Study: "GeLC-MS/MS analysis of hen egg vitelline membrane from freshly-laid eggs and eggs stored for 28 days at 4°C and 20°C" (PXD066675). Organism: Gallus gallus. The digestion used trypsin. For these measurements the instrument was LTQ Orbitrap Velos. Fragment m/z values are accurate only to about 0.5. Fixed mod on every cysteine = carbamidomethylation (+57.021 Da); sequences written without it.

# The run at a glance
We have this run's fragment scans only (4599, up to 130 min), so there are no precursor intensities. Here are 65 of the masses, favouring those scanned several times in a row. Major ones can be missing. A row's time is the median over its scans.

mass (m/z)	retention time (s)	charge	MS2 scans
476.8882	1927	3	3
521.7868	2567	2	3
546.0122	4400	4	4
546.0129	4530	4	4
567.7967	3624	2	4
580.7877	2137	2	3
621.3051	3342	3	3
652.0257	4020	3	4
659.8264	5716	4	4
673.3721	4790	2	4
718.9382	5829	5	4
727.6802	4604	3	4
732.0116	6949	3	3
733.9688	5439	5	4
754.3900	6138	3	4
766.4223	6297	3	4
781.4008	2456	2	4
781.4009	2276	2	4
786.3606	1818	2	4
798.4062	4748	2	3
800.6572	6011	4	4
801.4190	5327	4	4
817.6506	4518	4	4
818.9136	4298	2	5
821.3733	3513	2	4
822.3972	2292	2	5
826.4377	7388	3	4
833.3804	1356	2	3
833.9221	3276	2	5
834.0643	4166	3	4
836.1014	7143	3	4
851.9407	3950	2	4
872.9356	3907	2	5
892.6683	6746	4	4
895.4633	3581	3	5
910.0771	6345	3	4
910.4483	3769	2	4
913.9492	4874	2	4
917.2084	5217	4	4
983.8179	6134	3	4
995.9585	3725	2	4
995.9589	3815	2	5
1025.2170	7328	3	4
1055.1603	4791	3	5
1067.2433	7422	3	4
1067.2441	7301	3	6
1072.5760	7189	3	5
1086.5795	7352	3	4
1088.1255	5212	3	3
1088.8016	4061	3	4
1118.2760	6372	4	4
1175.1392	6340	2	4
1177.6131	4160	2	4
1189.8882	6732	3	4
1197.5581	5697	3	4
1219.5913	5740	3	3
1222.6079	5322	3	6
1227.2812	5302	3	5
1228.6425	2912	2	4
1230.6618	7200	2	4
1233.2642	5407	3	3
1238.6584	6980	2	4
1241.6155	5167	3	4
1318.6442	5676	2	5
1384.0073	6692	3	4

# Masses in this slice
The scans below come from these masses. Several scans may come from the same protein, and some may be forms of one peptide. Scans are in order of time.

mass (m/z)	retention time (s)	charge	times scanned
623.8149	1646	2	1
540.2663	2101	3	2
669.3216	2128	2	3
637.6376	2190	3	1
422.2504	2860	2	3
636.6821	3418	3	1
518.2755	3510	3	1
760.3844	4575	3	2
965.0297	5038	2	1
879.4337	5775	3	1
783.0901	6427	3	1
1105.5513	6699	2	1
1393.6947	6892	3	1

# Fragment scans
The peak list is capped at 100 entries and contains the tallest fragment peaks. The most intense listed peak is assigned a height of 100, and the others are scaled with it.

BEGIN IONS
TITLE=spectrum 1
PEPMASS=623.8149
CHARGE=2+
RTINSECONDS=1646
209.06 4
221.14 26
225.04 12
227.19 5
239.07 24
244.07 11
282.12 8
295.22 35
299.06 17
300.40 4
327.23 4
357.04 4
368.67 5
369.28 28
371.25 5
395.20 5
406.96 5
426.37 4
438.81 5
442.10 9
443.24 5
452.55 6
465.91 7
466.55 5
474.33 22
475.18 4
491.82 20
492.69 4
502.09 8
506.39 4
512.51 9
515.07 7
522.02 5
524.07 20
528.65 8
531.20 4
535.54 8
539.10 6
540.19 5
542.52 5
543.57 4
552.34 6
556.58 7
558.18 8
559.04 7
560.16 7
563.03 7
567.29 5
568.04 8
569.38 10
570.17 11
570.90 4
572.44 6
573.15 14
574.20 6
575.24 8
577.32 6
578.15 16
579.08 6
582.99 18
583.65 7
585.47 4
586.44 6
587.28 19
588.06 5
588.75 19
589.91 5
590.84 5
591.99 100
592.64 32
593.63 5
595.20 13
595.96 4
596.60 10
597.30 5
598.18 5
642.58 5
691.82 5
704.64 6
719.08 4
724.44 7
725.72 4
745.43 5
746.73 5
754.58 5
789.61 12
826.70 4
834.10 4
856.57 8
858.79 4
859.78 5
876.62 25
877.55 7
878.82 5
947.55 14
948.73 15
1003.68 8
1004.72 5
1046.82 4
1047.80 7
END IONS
Proposed peptide: LSVASFNHM[Oxidation]PK (prob. 99%)
From: Slit homolog 2 protein (SLIT2, A0A8V0Y6V4)
Annotation: 244.07 y2, 282.12 b3-H2O, 300.40 b3, 371.25 b4, 474.33 y8²⁺, 524.07 y9²⁺, 642.58 y5, 789.61 y6, 856.57 b8, 876.62 y7, 877.55 y7+i, 947.55 y8, 1003.68 b9, 1004.72 b9+i

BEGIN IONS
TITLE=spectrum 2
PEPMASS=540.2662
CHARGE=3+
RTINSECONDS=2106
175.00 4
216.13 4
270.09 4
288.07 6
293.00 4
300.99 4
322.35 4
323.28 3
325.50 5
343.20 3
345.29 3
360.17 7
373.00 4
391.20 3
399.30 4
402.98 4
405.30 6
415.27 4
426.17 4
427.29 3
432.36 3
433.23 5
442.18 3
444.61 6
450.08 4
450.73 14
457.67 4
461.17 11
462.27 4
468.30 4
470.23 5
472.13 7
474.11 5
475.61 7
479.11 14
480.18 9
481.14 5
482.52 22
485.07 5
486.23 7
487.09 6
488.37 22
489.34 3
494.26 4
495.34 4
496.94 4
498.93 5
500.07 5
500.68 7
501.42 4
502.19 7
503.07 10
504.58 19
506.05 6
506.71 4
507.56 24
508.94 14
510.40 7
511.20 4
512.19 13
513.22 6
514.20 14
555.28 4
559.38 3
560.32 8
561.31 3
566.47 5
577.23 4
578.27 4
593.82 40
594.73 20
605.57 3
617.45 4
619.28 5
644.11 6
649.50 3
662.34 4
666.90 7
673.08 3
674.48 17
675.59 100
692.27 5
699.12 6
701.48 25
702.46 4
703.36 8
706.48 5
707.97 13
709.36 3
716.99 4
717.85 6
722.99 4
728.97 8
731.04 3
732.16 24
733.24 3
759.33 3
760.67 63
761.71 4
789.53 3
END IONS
Proposed peptide: VGLYTQCMGPAH[Oxidation]LR (prob. 50%) / VGLYTQCM[Oxidation]GPAHLR (prob. 15%) / VGLYTQCMGP[Oxidation]AHLR (prob. 5%) / anything else (prob. 30%)
Localization is not certain.
From: Slit homolog 2 protein (SLIT2, A0A8V0Y6V4), if the peptide is right
Annotation, taking the likeliest candidate: 433.23 b4, 450.73 y11³⁺, 479.11 y8²⁺, 488.37 y12³⁺, 507.56 y13³⁺, 512.19 y4, 513.22 y4+i, 593.82 y10²⁺, 662.34 b6, 675.59 y11²⁺, 732.16 y12²⁺, 760.67 y13²⁺

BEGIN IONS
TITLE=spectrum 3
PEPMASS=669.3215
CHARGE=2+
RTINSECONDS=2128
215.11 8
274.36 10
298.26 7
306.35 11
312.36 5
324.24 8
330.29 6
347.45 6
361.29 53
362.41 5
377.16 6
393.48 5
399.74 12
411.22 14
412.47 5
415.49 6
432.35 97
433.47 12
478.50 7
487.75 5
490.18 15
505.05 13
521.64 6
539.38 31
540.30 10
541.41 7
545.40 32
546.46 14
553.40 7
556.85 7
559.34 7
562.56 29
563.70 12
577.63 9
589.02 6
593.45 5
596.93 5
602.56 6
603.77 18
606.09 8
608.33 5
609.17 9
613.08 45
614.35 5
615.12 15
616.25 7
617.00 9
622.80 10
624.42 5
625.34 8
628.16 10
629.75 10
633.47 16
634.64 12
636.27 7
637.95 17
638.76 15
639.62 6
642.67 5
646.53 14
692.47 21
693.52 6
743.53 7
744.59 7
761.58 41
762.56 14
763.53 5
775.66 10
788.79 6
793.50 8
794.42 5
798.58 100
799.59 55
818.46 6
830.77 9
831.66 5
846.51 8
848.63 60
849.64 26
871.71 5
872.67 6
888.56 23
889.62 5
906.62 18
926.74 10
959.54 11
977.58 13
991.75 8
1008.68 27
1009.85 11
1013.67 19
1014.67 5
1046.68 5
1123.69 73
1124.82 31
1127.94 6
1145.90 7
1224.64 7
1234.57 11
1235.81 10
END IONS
Proposed peptide: LTDCSDTIASVR (prob. 99%)
From: Olfactomedin-like protein 3 (OLFML3, Q25C36)
Annotation: 215.11 b2, 274.36 y2, 312.36 b3-H2O, 330.29 b3, 361.29 y3, 362.41 y3+i, 432.35 y4, 433.47 y4+i, 490.18 b4, 505.05 y9²⁺, 545.40 y5, 546.46 y5+i, 559.34 b5-H2O, 562.56 y10²⁺, 577.63 b5, 613.08 y11²⁺, 646.53 y6, 692.47 b6, 693.52 b6+i, 743.53 y7-H2O, 761.58 y7, 762.56 y7+i, 793.50 b7, 794.42 b7+i, 848.63 y8, 849.64 y8+i, 888.56 b8-H2O, 889.62 b8-H2O+i, 906.62 b8, 959.54 b9-H2O, 977.58 b9, 1008.68 y9, 1009.85 y9+i, 1046.68 b10-H2O, 1123.69 y10, 1124.82 y10+i, 1224.64 y11

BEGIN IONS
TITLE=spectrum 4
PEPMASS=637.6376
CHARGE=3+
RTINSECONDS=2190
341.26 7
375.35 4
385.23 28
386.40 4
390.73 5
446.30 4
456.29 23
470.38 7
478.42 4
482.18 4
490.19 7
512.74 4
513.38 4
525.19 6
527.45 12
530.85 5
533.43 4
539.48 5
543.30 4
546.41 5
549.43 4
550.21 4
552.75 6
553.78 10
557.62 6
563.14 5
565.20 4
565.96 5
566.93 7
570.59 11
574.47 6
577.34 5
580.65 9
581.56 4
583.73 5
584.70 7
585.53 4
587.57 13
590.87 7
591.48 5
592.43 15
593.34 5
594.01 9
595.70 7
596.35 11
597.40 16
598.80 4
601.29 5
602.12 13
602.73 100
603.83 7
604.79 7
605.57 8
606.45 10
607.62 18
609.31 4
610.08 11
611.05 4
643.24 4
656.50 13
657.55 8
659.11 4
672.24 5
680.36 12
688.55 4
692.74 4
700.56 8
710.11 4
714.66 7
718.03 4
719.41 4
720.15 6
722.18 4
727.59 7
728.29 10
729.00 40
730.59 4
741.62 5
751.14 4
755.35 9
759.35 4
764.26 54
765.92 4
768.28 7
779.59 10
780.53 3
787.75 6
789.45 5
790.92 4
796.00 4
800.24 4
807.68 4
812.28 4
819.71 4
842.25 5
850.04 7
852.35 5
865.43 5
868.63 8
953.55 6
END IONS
Proposed peptide: HGED[Methyl]AGVVCSGTAEAAPLR (prob. 55%) / HGE[Methyl]DAGVVCSGTAEAAPLR (prob. 30%) / anything else (prob. 15%)
Localization is not certain.
From: Soluble scavenger receptor cysteine-rich domain-containing protein SSC5D (CD163L, A0A8V0XR98)
Annotation, taking the likeliest candidate: 385.23 y3, 386.40 y3+i, 456.29 y4, 527.45 y5, 607.62 y12-H2O²⁺, 656.50 y6, 680.36 b7, 728.29 b15²⁺, 764.26 b16²⁺, 779.59 b8, 780.53 b8+i

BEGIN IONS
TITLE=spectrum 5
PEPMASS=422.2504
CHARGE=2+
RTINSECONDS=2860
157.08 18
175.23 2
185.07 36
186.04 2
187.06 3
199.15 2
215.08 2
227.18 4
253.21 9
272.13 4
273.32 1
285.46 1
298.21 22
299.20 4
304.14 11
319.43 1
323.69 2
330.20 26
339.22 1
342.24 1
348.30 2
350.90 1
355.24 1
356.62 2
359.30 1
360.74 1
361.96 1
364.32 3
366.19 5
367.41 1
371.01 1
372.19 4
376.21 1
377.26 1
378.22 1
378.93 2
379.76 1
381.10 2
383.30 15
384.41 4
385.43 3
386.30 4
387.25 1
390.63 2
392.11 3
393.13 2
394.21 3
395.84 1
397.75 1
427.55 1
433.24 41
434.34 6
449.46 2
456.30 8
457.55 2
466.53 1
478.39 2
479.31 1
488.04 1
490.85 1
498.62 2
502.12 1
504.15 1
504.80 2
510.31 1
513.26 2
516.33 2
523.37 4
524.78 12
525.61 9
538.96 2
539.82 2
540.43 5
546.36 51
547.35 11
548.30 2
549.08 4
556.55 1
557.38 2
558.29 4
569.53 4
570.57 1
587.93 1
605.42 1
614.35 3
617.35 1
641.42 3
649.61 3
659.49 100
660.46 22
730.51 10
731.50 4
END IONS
Proposed peptide: LALLEER (prob. 98%)
From: Olfactomedin-like protein 3 (OLFML3, Q25C36)
Annotation: 157.08 a2 or y1-H2O, 175.23 y1, 185.07 b2, 298.21 b3, 304.14 y2, 330.20 y5²⁺, 383.30 a4, 433.24 y3, 434.34 y3+i, 540.43 b5, 546.36 y4, 547.35 y4+i, 659.49 y5, 660.46 y5+i, 730.51 y6, 731.50 y6+i

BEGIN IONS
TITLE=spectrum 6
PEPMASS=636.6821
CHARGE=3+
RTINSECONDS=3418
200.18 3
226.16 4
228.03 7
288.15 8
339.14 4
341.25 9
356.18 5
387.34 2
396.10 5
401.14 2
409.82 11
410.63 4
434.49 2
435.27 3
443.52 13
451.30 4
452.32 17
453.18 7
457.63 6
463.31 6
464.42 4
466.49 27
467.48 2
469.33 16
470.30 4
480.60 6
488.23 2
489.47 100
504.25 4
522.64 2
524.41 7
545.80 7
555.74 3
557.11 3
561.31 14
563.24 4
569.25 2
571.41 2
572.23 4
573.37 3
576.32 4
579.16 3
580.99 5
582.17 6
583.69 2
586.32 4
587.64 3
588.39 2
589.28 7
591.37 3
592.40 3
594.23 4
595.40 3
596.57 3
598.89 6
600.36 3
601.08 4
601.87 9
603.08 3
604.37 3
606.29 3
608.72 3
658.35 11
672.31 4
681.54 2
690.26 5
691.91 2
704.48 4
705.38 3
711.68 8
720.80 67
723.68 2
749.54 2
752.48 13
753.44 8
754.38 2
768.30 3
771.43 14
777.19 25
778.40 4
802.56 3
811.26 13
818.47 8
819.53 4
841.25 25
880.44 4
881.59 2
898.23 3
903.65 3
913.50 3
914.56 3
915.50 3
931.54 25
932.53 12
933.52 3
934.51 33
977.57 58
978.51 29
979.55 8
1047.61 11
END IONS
Proposed peptide: LNKIPDHIPQYTAELR (prob. 99%)
From: Slit homolog 2 protein (SLIT2, A0A8V0Y6V4)
Annotation: 200.18 a2, 288.15 y2, 341.25 b6²⁺, 356.18 b3, 409.82 b7²⁺, 451.30 b4-H2O, 452.32 b4-NH3, 453.18 b4-NH3+i, 466.49 b8²⁺, 469.33 b4, 488.23 y4, 489.47 y8²⁺, 545.80 y9²⁺, 561.31 y14³⁺, 589.28 y5, 720.80 y12²⁺, 752.48 y6, 753.44 y6+i, 777.19 y13²⁺, 811.26 b14²⁺, 818.47 b7, 819.53 b7+i, 841.25 y14²⁺, 880.44 y7, 881.59 y7+i, 931.54 b8, 932.53 b8+i, 977.57 y8, 978.51 y8+i

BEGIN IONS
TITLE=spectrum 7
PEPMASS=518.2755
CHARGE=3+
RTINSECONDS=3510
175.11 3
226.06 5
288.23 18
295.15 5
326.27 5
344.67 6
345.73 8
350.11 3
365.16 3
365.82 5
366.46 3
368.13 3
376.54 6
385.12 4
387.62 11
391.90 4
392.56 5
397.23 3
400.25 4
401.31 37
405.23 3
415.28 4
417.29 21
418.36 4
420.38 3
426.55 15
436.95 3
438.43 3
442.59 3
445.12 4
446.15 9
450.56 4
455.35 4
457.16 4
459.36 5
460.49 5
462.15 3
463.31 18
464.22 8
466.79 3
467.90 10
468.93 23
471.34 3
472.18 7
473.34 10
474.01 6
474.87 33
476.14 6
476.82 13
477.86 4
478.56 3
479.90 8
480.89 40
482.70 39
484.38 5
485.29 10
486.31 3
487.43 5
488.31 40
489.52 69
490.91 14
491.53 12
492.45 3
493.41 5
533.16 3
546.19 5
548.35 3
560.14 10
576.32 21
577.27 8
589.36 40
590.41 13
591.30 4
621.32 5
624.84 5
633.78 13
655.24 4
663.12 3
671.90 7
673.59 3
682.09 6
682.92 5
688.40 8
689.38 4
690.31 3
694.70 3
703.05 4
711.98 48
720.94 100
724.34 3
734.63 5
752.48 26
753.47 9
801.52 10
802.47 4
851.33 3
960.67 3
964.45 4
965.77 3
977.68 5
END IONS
Relative to scan 6, the neutral mass is about 355.22 Da lighter. The peaks in common include scan 6's y2, y4, y5, y6 and y8²⁺. Shifted by that mass, divided by the ion's charge: that scan's b7 to 463.31 (b4 here), b8 to 576.32 (b5 here), b14²⁺ to 633.78 (b11²⁺ here).
Proposed peptide: IPDHIPQYTAELR (prob. 99%)
From: Slit homolog 2 protein (SLIT2, A0A8V0Y6V4)
Annotation: 175.11 y1, 288.23 y2, 326.27 b3, 401.31 b7²⁺, 417.29 y3, 418.36 y3+i, 463.31 b4, 464.22 b4+i, 480.89 y12³⁺, 482.70 b8²⁺, 488.31 y4, 489.52 y8²⁺, 576.32 b5, 577.27 b5+i, 589.36 y5, 590.41 y5+i, 633.78 b11²⁺, 671.90 y11²⁺, 752.48 y6, 753.47 y6+i, 801.52 b7, 802.47 b7+i, 964.45 b8

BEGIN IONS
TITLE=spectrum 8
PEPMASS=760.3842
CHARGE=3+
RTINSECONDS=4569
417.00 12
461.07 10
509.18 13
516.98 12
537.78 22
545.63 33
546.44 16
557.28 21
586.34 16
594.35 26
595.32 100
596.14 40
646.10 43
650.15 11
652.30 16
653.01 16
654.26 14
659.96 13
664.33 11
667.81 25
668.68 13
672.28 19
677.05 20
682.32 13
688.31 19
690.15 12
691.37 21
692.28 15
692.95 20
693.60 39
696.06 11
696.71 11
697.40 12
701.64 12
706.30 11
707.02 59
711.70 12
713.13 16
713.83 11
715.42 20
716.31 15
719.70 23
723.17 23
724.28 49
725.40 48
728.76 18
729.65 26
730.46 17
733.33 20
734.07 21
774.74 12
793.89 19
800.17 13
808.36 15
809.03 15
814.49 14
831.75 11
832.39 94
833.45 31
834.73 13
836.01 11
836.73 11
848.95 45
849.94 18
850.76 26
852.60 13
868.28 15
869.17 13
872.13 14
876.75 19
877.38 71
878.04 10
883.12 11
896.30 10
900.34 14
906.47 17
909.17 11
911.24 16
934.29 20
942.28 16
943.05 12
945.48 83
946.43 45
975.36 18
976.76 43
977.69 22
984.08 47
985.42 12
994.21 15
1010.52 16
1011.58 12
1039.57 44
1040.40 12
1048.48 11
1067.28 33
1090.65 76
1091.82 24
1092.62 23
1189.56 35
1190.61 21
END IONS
Proposed peptide: AIQTLHLAQNPFICDCHLK (prob. 99%)
From: Slit homolog 2 protein (SLIT2, A0A8V0Y6V4)
Annotation: 557.28 y4, 594.35 b11²⁺, 595.32 y9²⁺, 652.30 y10²⁺, 664.33 b6, 672.28 y5, 724.28 b13²⁺, 832.39 y6, 833.45 y6+i, 877.38 y14²⁺, 942.28 b16²⁺, 945.48 y7, 946.43 y7+i, 984.08 y16²⁺, 1010.52 b17²⁺, 1067.28 b18²⁺, 1090.65 b10, 1091.82 b10+i, 1189.56 y9, 1190.61 y9+i

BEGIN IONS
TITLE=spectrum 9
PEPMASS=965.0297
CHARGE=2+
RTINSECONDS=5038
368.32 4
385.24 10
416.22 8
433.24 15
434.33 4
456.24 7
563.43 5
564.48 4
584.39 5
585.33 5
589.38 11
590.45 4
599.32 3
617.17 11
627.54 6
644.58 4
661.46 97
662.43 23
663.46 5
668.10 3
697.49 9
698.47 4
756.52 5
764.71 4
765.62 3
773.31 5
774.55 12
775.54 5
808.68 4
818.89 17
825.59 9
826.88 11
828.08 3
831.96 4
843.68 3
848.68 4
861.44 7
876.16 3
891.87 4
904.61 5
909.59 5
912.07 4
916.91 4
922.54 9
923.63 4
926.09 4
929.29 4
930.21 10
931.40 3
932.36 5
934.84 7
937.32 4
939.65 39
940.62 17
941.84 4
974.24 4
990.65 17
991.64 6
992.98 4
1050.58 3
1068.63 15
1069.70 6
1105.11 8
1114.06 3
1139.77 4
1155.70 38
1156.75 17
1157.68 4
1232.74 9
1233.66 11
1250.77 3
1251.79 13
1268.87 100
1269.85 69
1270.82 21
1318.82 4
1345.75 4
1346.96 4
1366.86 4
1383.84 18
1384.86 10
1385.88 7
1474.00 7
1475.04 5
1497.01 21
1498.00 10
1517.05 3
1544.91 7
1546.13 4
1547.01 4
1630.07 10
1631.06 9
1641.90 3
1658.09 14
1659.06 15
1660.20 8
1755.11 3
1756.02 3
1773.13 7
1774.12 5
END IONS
Proposed peptide: LYRLDLSENQIQAIPR (prob. 99%)
From: Slit homolog 2 protein (SLIT2, A0A8V0Y6V4)
Annotation: 368.32 y3-NH3, 385.24 y3, 433.24 b3, 434.33 b3+i, 456.24 y4, 584.39 y5, 617.17 b10²⁺, 644.58 b5-NH3, 661.46 b5, 662.43 b5+i, 697.49 y6, 698.47 y6+i, 756.52 b6-H2O, 774.55 b6, 775.54 b6+i, 825.59 y7, 843.68 b7-H2O, 861.44 b7, 922.54 y8-NH3, 923.63 y8-NH3+i, 939.65 y8, 940.62 y8+i, 990.65 b8, 991.64 b8+i, 1050.58 y9-H2O, 1068.63 y9, 1069.70 y9+i, 1155.70 y10, 1156.75 y10+i, 1232.74 b10, 1250.77 y11-H2O, 1251.79 y11-NH3, 1268.87 y11, 1269.85 y11+i, 1345.75 b11, 1366.86 y12-NH3, 1383.84 y12, 1384.86 y12+i, 1474.00 b12, 1475.04 b12+i, 1497.01 y13, 1498.00 y13+i, 1544.91 b13, 1658.09 b14, 1659.06 b14+i, 1755.11 b15, 1756.02 b15+i

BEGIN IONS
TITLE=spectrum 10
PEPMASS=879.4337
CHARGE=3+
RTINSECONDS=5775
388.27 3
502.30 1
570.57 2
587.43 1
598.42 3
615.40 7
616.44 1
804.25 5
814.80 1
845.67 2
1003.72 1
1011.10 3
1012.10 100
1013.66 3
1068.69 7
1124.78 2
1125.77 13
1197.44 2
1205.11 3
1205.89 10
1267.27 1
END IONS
Proposed peptide: HGEDAGVVCSGTAEAAP[Oxidation]LRLVNGPSR (prob. 15%) / HGEDAGVVCSGTAEAAPLRLVNGP[Oxidation]SR (prob. 15%) / anything else (prob. 70%)
Localization is not certain.
From: Soluble scavenger receptor cysteine-rich domain-containing protein SSC5D (CD163L, A0A8V0XR98), if the peptide is right
Annotation, taking the likeliest candidate: 598.42 y11²⁺, 1012.10 y9, 1124.78 y10

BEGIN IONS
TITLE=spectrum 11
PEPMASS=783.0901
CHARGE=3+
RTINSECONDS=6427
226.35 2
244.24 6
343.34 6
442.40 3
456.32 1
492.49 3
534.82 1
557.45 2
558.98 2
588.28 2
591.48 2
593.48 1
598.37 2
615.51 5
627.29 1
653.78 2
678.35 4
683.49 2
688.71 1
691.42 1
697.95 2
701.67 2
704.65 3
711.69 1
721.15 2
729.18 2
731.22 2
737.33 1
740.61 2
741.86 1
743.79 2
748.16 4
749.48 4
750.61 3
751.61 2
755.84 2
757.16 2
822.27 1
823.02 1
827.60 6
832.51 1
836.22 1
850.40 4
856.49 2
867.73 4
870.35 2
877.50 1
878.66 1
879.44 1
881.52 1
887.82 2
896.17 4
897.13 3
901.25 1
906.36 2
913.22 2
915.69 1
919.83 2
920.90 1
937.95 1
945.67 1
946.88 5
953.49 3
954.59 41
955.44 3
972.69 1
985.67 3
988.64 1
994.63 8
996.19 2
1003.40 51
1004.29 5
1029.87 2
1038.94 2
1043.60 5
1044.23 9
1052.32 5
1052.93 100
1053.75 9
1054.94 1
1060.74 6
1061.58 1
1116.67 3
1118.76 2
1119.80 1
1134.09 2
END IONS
Proposed peptide: GIPKDVTELYLDGNQFTLVPK (prob. 99%)
From: Slit homolog 2 protein (SLIT2, A0A8V0Y6V4)
Annotation: 244.24 y2, 343.34 y3, 557.45 y5, 615.51 b11²⁺, 701.67 b13²⁺, 704.65 y6, 896.17 b16²⁺, 953.49 b9, 985.67 y9-H2O, 1003.40 b18²⁺ or y9, 1052.93 b19²⁺, 1116.67 b10

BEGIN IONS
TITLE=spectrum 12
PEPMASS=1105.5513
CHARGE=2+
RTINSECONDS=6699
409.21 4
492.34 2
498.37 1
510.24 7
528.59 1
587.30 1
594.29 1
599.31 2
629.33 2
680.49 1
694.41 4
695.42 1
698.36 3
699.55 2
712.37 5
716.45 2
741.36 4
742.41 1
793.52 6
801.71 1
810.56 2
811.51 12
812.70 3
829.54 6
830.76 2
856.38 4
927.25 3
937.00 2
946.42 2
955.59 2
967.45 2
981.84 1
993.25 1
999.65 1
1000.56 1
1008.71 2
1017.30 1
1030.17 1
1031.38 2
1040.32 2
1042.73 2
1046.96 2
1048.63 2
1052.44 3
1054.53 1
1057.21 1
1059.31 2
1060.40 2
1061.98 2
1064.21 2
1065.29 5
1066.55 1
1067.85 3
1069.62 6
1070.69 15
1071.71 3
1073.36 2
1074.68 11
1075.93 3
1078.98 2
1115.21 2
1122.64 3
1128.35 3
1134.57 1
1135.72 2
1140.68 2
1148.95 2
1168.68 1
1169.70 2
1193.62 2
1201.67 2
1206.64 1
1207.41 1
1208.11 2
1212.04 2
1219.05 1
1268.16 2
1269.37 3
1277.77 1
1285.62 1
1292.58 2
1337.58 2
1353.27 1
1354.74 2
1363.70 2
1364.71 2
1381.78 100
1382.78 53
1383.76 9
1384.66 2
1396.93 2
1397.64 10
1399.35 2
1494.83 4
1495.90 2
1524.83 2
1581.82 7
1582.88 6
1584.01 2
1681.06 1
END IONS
Proposed peptide: ILTSDVSIPDVDVDFGTNFR (prob. 99%)
From: Apolipoprotein B (APOB, A0A8V0XV56)
Annotation: 629.33 b6, 698.36 b7-H2O, 716.45 b7, 741.36 y6, 742.41 y6+i, 811.51 b8-H2O, 812.70 b8-H2O+i, 829.54 b8, 856.38 y7, 955.59 y8, 1052.44 y9-H2O, 1070.69 y9, 1071.71 y9+i, 1122.64 b11-H2O, 1169.70 y10, 1354.74 b13, 1364.71 y12-NH3, 1381.78 y12, 1382.78 y12+i, 1494.83 y13, 1495.90 y13+i, 1581.82 y14, 1582.88 y14+i

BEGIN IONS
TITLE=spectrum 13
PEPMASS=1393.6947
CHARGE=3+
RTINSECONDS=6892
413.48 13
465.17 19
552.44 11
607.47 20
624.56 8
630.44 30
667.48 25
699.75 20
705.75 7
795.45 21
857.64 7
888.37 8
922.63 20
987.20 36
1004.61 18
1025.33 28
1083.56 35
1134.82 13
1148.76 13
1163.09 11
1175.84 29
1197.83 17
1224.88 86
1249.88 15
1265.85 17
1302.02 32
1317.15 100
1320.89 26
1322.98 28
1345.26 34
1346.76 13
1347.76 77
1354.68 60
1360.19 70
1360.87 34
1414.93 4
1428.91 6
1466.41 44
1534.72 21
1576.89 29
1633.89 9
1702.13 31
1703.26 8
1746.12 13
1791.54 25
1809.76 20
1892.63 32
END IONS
Proposed peptide: unassigned

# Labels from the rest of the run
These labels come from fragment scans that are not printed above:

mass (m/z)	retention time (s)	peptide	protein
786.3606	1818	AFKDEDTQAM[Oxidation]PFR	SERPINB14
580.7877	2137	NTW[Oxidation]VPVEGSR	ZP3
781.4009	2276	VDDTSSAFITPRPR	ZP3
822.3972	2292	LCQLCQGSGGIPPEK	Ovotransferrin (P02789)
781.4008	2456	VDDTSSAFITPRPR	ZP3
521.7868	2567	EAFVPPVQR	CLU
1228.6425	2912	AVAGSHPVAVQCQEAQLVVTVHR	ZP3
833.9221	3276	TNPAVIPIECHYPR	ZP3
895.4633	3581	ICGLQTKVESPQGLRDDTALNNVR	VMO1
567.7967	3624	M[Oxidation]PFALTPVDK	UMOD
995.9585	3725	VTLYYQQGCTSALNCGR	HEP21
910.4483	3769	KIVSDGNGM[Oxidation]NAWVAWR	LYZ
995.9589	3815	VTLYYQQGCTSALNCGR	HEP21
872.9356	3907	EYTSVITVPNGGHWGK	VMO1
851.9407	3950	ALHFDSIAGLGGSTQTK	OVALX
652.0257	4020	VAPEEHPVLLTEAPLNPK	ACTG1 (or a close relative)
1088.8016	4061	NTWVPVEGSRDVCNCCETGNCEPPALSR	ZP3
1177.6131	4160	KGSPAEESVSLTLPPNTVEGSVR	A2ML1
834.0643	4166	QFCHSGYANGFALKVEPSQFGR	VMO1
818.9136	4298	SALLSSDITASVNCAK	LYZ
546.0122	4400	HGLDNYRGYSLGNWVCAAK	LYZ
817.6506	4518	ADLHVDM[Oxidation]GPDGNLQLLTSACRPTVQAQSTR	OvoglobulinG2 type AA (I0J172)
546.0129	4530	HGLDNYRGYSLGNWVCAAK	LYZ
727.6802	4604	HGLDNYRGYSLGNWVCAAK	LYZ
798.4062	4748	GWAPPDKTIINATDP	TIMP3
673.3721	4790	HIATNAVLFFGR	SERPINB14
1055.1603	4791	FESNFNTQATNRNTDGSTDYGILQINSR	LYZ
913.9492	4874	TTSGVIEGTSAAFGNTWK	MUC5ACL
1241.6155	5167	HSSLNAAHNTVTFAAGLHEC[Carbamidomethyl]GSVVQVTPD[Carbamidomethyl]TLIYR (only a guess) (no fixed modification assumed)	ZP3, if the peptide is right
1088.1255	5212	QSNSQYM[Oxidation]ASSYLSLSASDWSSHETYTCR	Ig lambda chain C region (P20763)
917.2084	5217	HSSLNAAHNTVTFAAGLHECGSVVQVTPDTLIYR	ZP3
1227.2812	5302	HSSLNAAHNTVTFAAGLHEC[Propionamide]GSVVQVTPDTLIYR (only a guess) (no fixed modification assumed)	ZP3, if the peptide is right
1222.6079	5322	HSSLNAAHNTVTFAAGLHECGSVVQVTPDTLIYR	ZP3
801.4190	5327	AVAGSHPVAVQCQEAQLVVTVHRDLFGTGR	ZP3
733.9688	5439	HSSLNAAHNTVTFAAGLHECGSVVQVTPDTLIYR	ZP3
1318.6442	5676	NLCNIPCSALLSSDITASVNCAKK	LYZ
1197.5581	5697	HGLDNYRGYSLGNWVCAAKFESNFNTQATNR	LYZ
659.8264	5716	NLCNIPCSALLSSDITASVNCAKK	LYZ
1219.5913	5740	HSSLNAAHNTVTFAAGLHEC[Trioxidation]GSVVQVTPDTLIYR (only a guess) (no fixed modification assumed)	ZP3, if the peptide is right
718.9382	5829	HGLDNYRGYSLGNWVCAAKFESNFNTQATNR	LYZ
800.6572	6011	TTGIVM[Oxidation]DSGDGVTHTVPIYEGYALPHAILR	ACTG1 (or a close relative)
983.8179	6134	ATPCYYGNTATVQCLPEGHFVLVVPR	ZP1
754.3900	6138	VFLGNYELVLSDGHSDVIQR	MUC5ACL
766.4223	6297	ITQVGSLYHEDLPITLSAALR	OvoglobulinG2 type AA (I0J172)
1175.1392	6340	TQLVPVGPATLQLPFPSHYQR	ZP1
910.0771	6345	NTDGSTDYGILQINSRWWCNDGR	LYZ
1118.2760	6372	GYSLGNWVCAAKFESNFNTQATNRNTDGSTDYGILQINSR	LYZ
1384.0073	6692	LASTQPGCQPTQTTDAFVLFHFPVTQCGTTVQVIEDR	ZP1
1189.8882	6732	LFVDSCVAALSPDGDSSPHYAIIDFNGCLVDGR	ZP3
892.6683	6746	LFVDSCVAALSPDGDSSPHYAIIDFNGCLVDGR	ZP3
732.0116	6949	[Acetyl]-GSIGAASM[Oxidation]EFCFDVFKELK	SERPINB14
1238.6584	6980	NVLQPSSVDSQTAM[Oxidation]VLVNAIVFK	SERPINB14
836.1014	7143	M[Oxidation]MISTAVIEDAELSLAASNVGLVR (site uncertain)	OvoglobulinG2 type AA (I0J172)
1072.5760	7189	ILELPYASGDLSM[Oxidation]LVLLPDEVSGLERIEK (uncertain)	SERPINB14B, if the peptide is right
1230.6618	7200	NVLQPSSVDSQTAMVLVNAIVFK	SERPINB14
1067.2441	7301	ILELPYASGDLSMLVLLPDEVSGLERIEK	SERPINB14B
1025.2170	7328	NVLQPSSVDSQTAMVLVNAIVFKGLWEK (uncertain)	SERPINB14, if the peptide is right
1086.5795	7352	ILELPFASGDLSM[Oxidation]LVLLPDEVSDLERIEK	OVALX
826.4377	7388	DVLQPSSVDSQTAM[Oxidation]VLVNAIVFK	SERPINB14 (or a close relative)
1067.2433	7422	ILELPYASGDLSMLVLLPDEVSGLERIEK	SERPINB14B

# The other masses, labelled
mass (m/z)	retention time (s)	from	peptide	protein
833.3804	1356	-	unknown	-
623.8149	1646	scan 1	LSVASFNHM[Oxidation]PK	SLIT2
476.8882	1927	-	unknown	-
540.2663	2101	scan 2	VGLYTQCMGPAH[Oxidation]LR (uncertain)	SLIT2, if the peptide is right
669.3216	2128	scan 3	LTDCSDTIASVR	OLFML3
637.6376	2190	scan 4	HGED[Methyl]AGVVCSGTAEAAPLR (site uncertain)	CD163L
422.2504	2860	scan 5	LALLEER	OLFML3
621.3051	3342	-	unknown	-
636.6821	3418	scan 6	LNKIPDHIPQYTAELR	SLIT2
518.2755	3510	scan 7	IPDHIPQYTAELR	SLIT2
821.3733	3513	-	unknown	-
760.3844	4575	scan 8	AIQTLHLAQNPFICDCHLK	SLIT2
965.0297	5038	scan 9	LYRLDLSENQIQAIPR	SLIT2
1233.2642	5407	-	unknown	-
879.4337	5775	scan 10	HGEDAGVVCSGTAEAAP[Oxidation]LRLVNGPSR (only a guess)	CD163L, if the peptide is right
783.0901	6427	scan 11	GIPKDVTELYLDGNQFTLVPK	SLIT2
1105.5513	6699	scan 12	ILTSDVSIPDVDVDFGTNFR	APOB
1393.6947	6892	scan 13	unknown	-

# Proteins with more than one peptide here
- Scans 1, 6, 7, 8, 9 and 11: 6 peptides of Slit homolog 2 protein (SLIT2, A0A8V0Y6V4). These scans cover residues 128-143, 189-199, 424-442, 519-534 and 746-766 of its 1533 residues. Scan 2 may belong here too.
- Scans 3 and 5: 2 peptides of Olfactomedin-like protein 3 (OLFML3, Q25C36). These scans cover residues 32-38 and 130-141 of its 392 residues.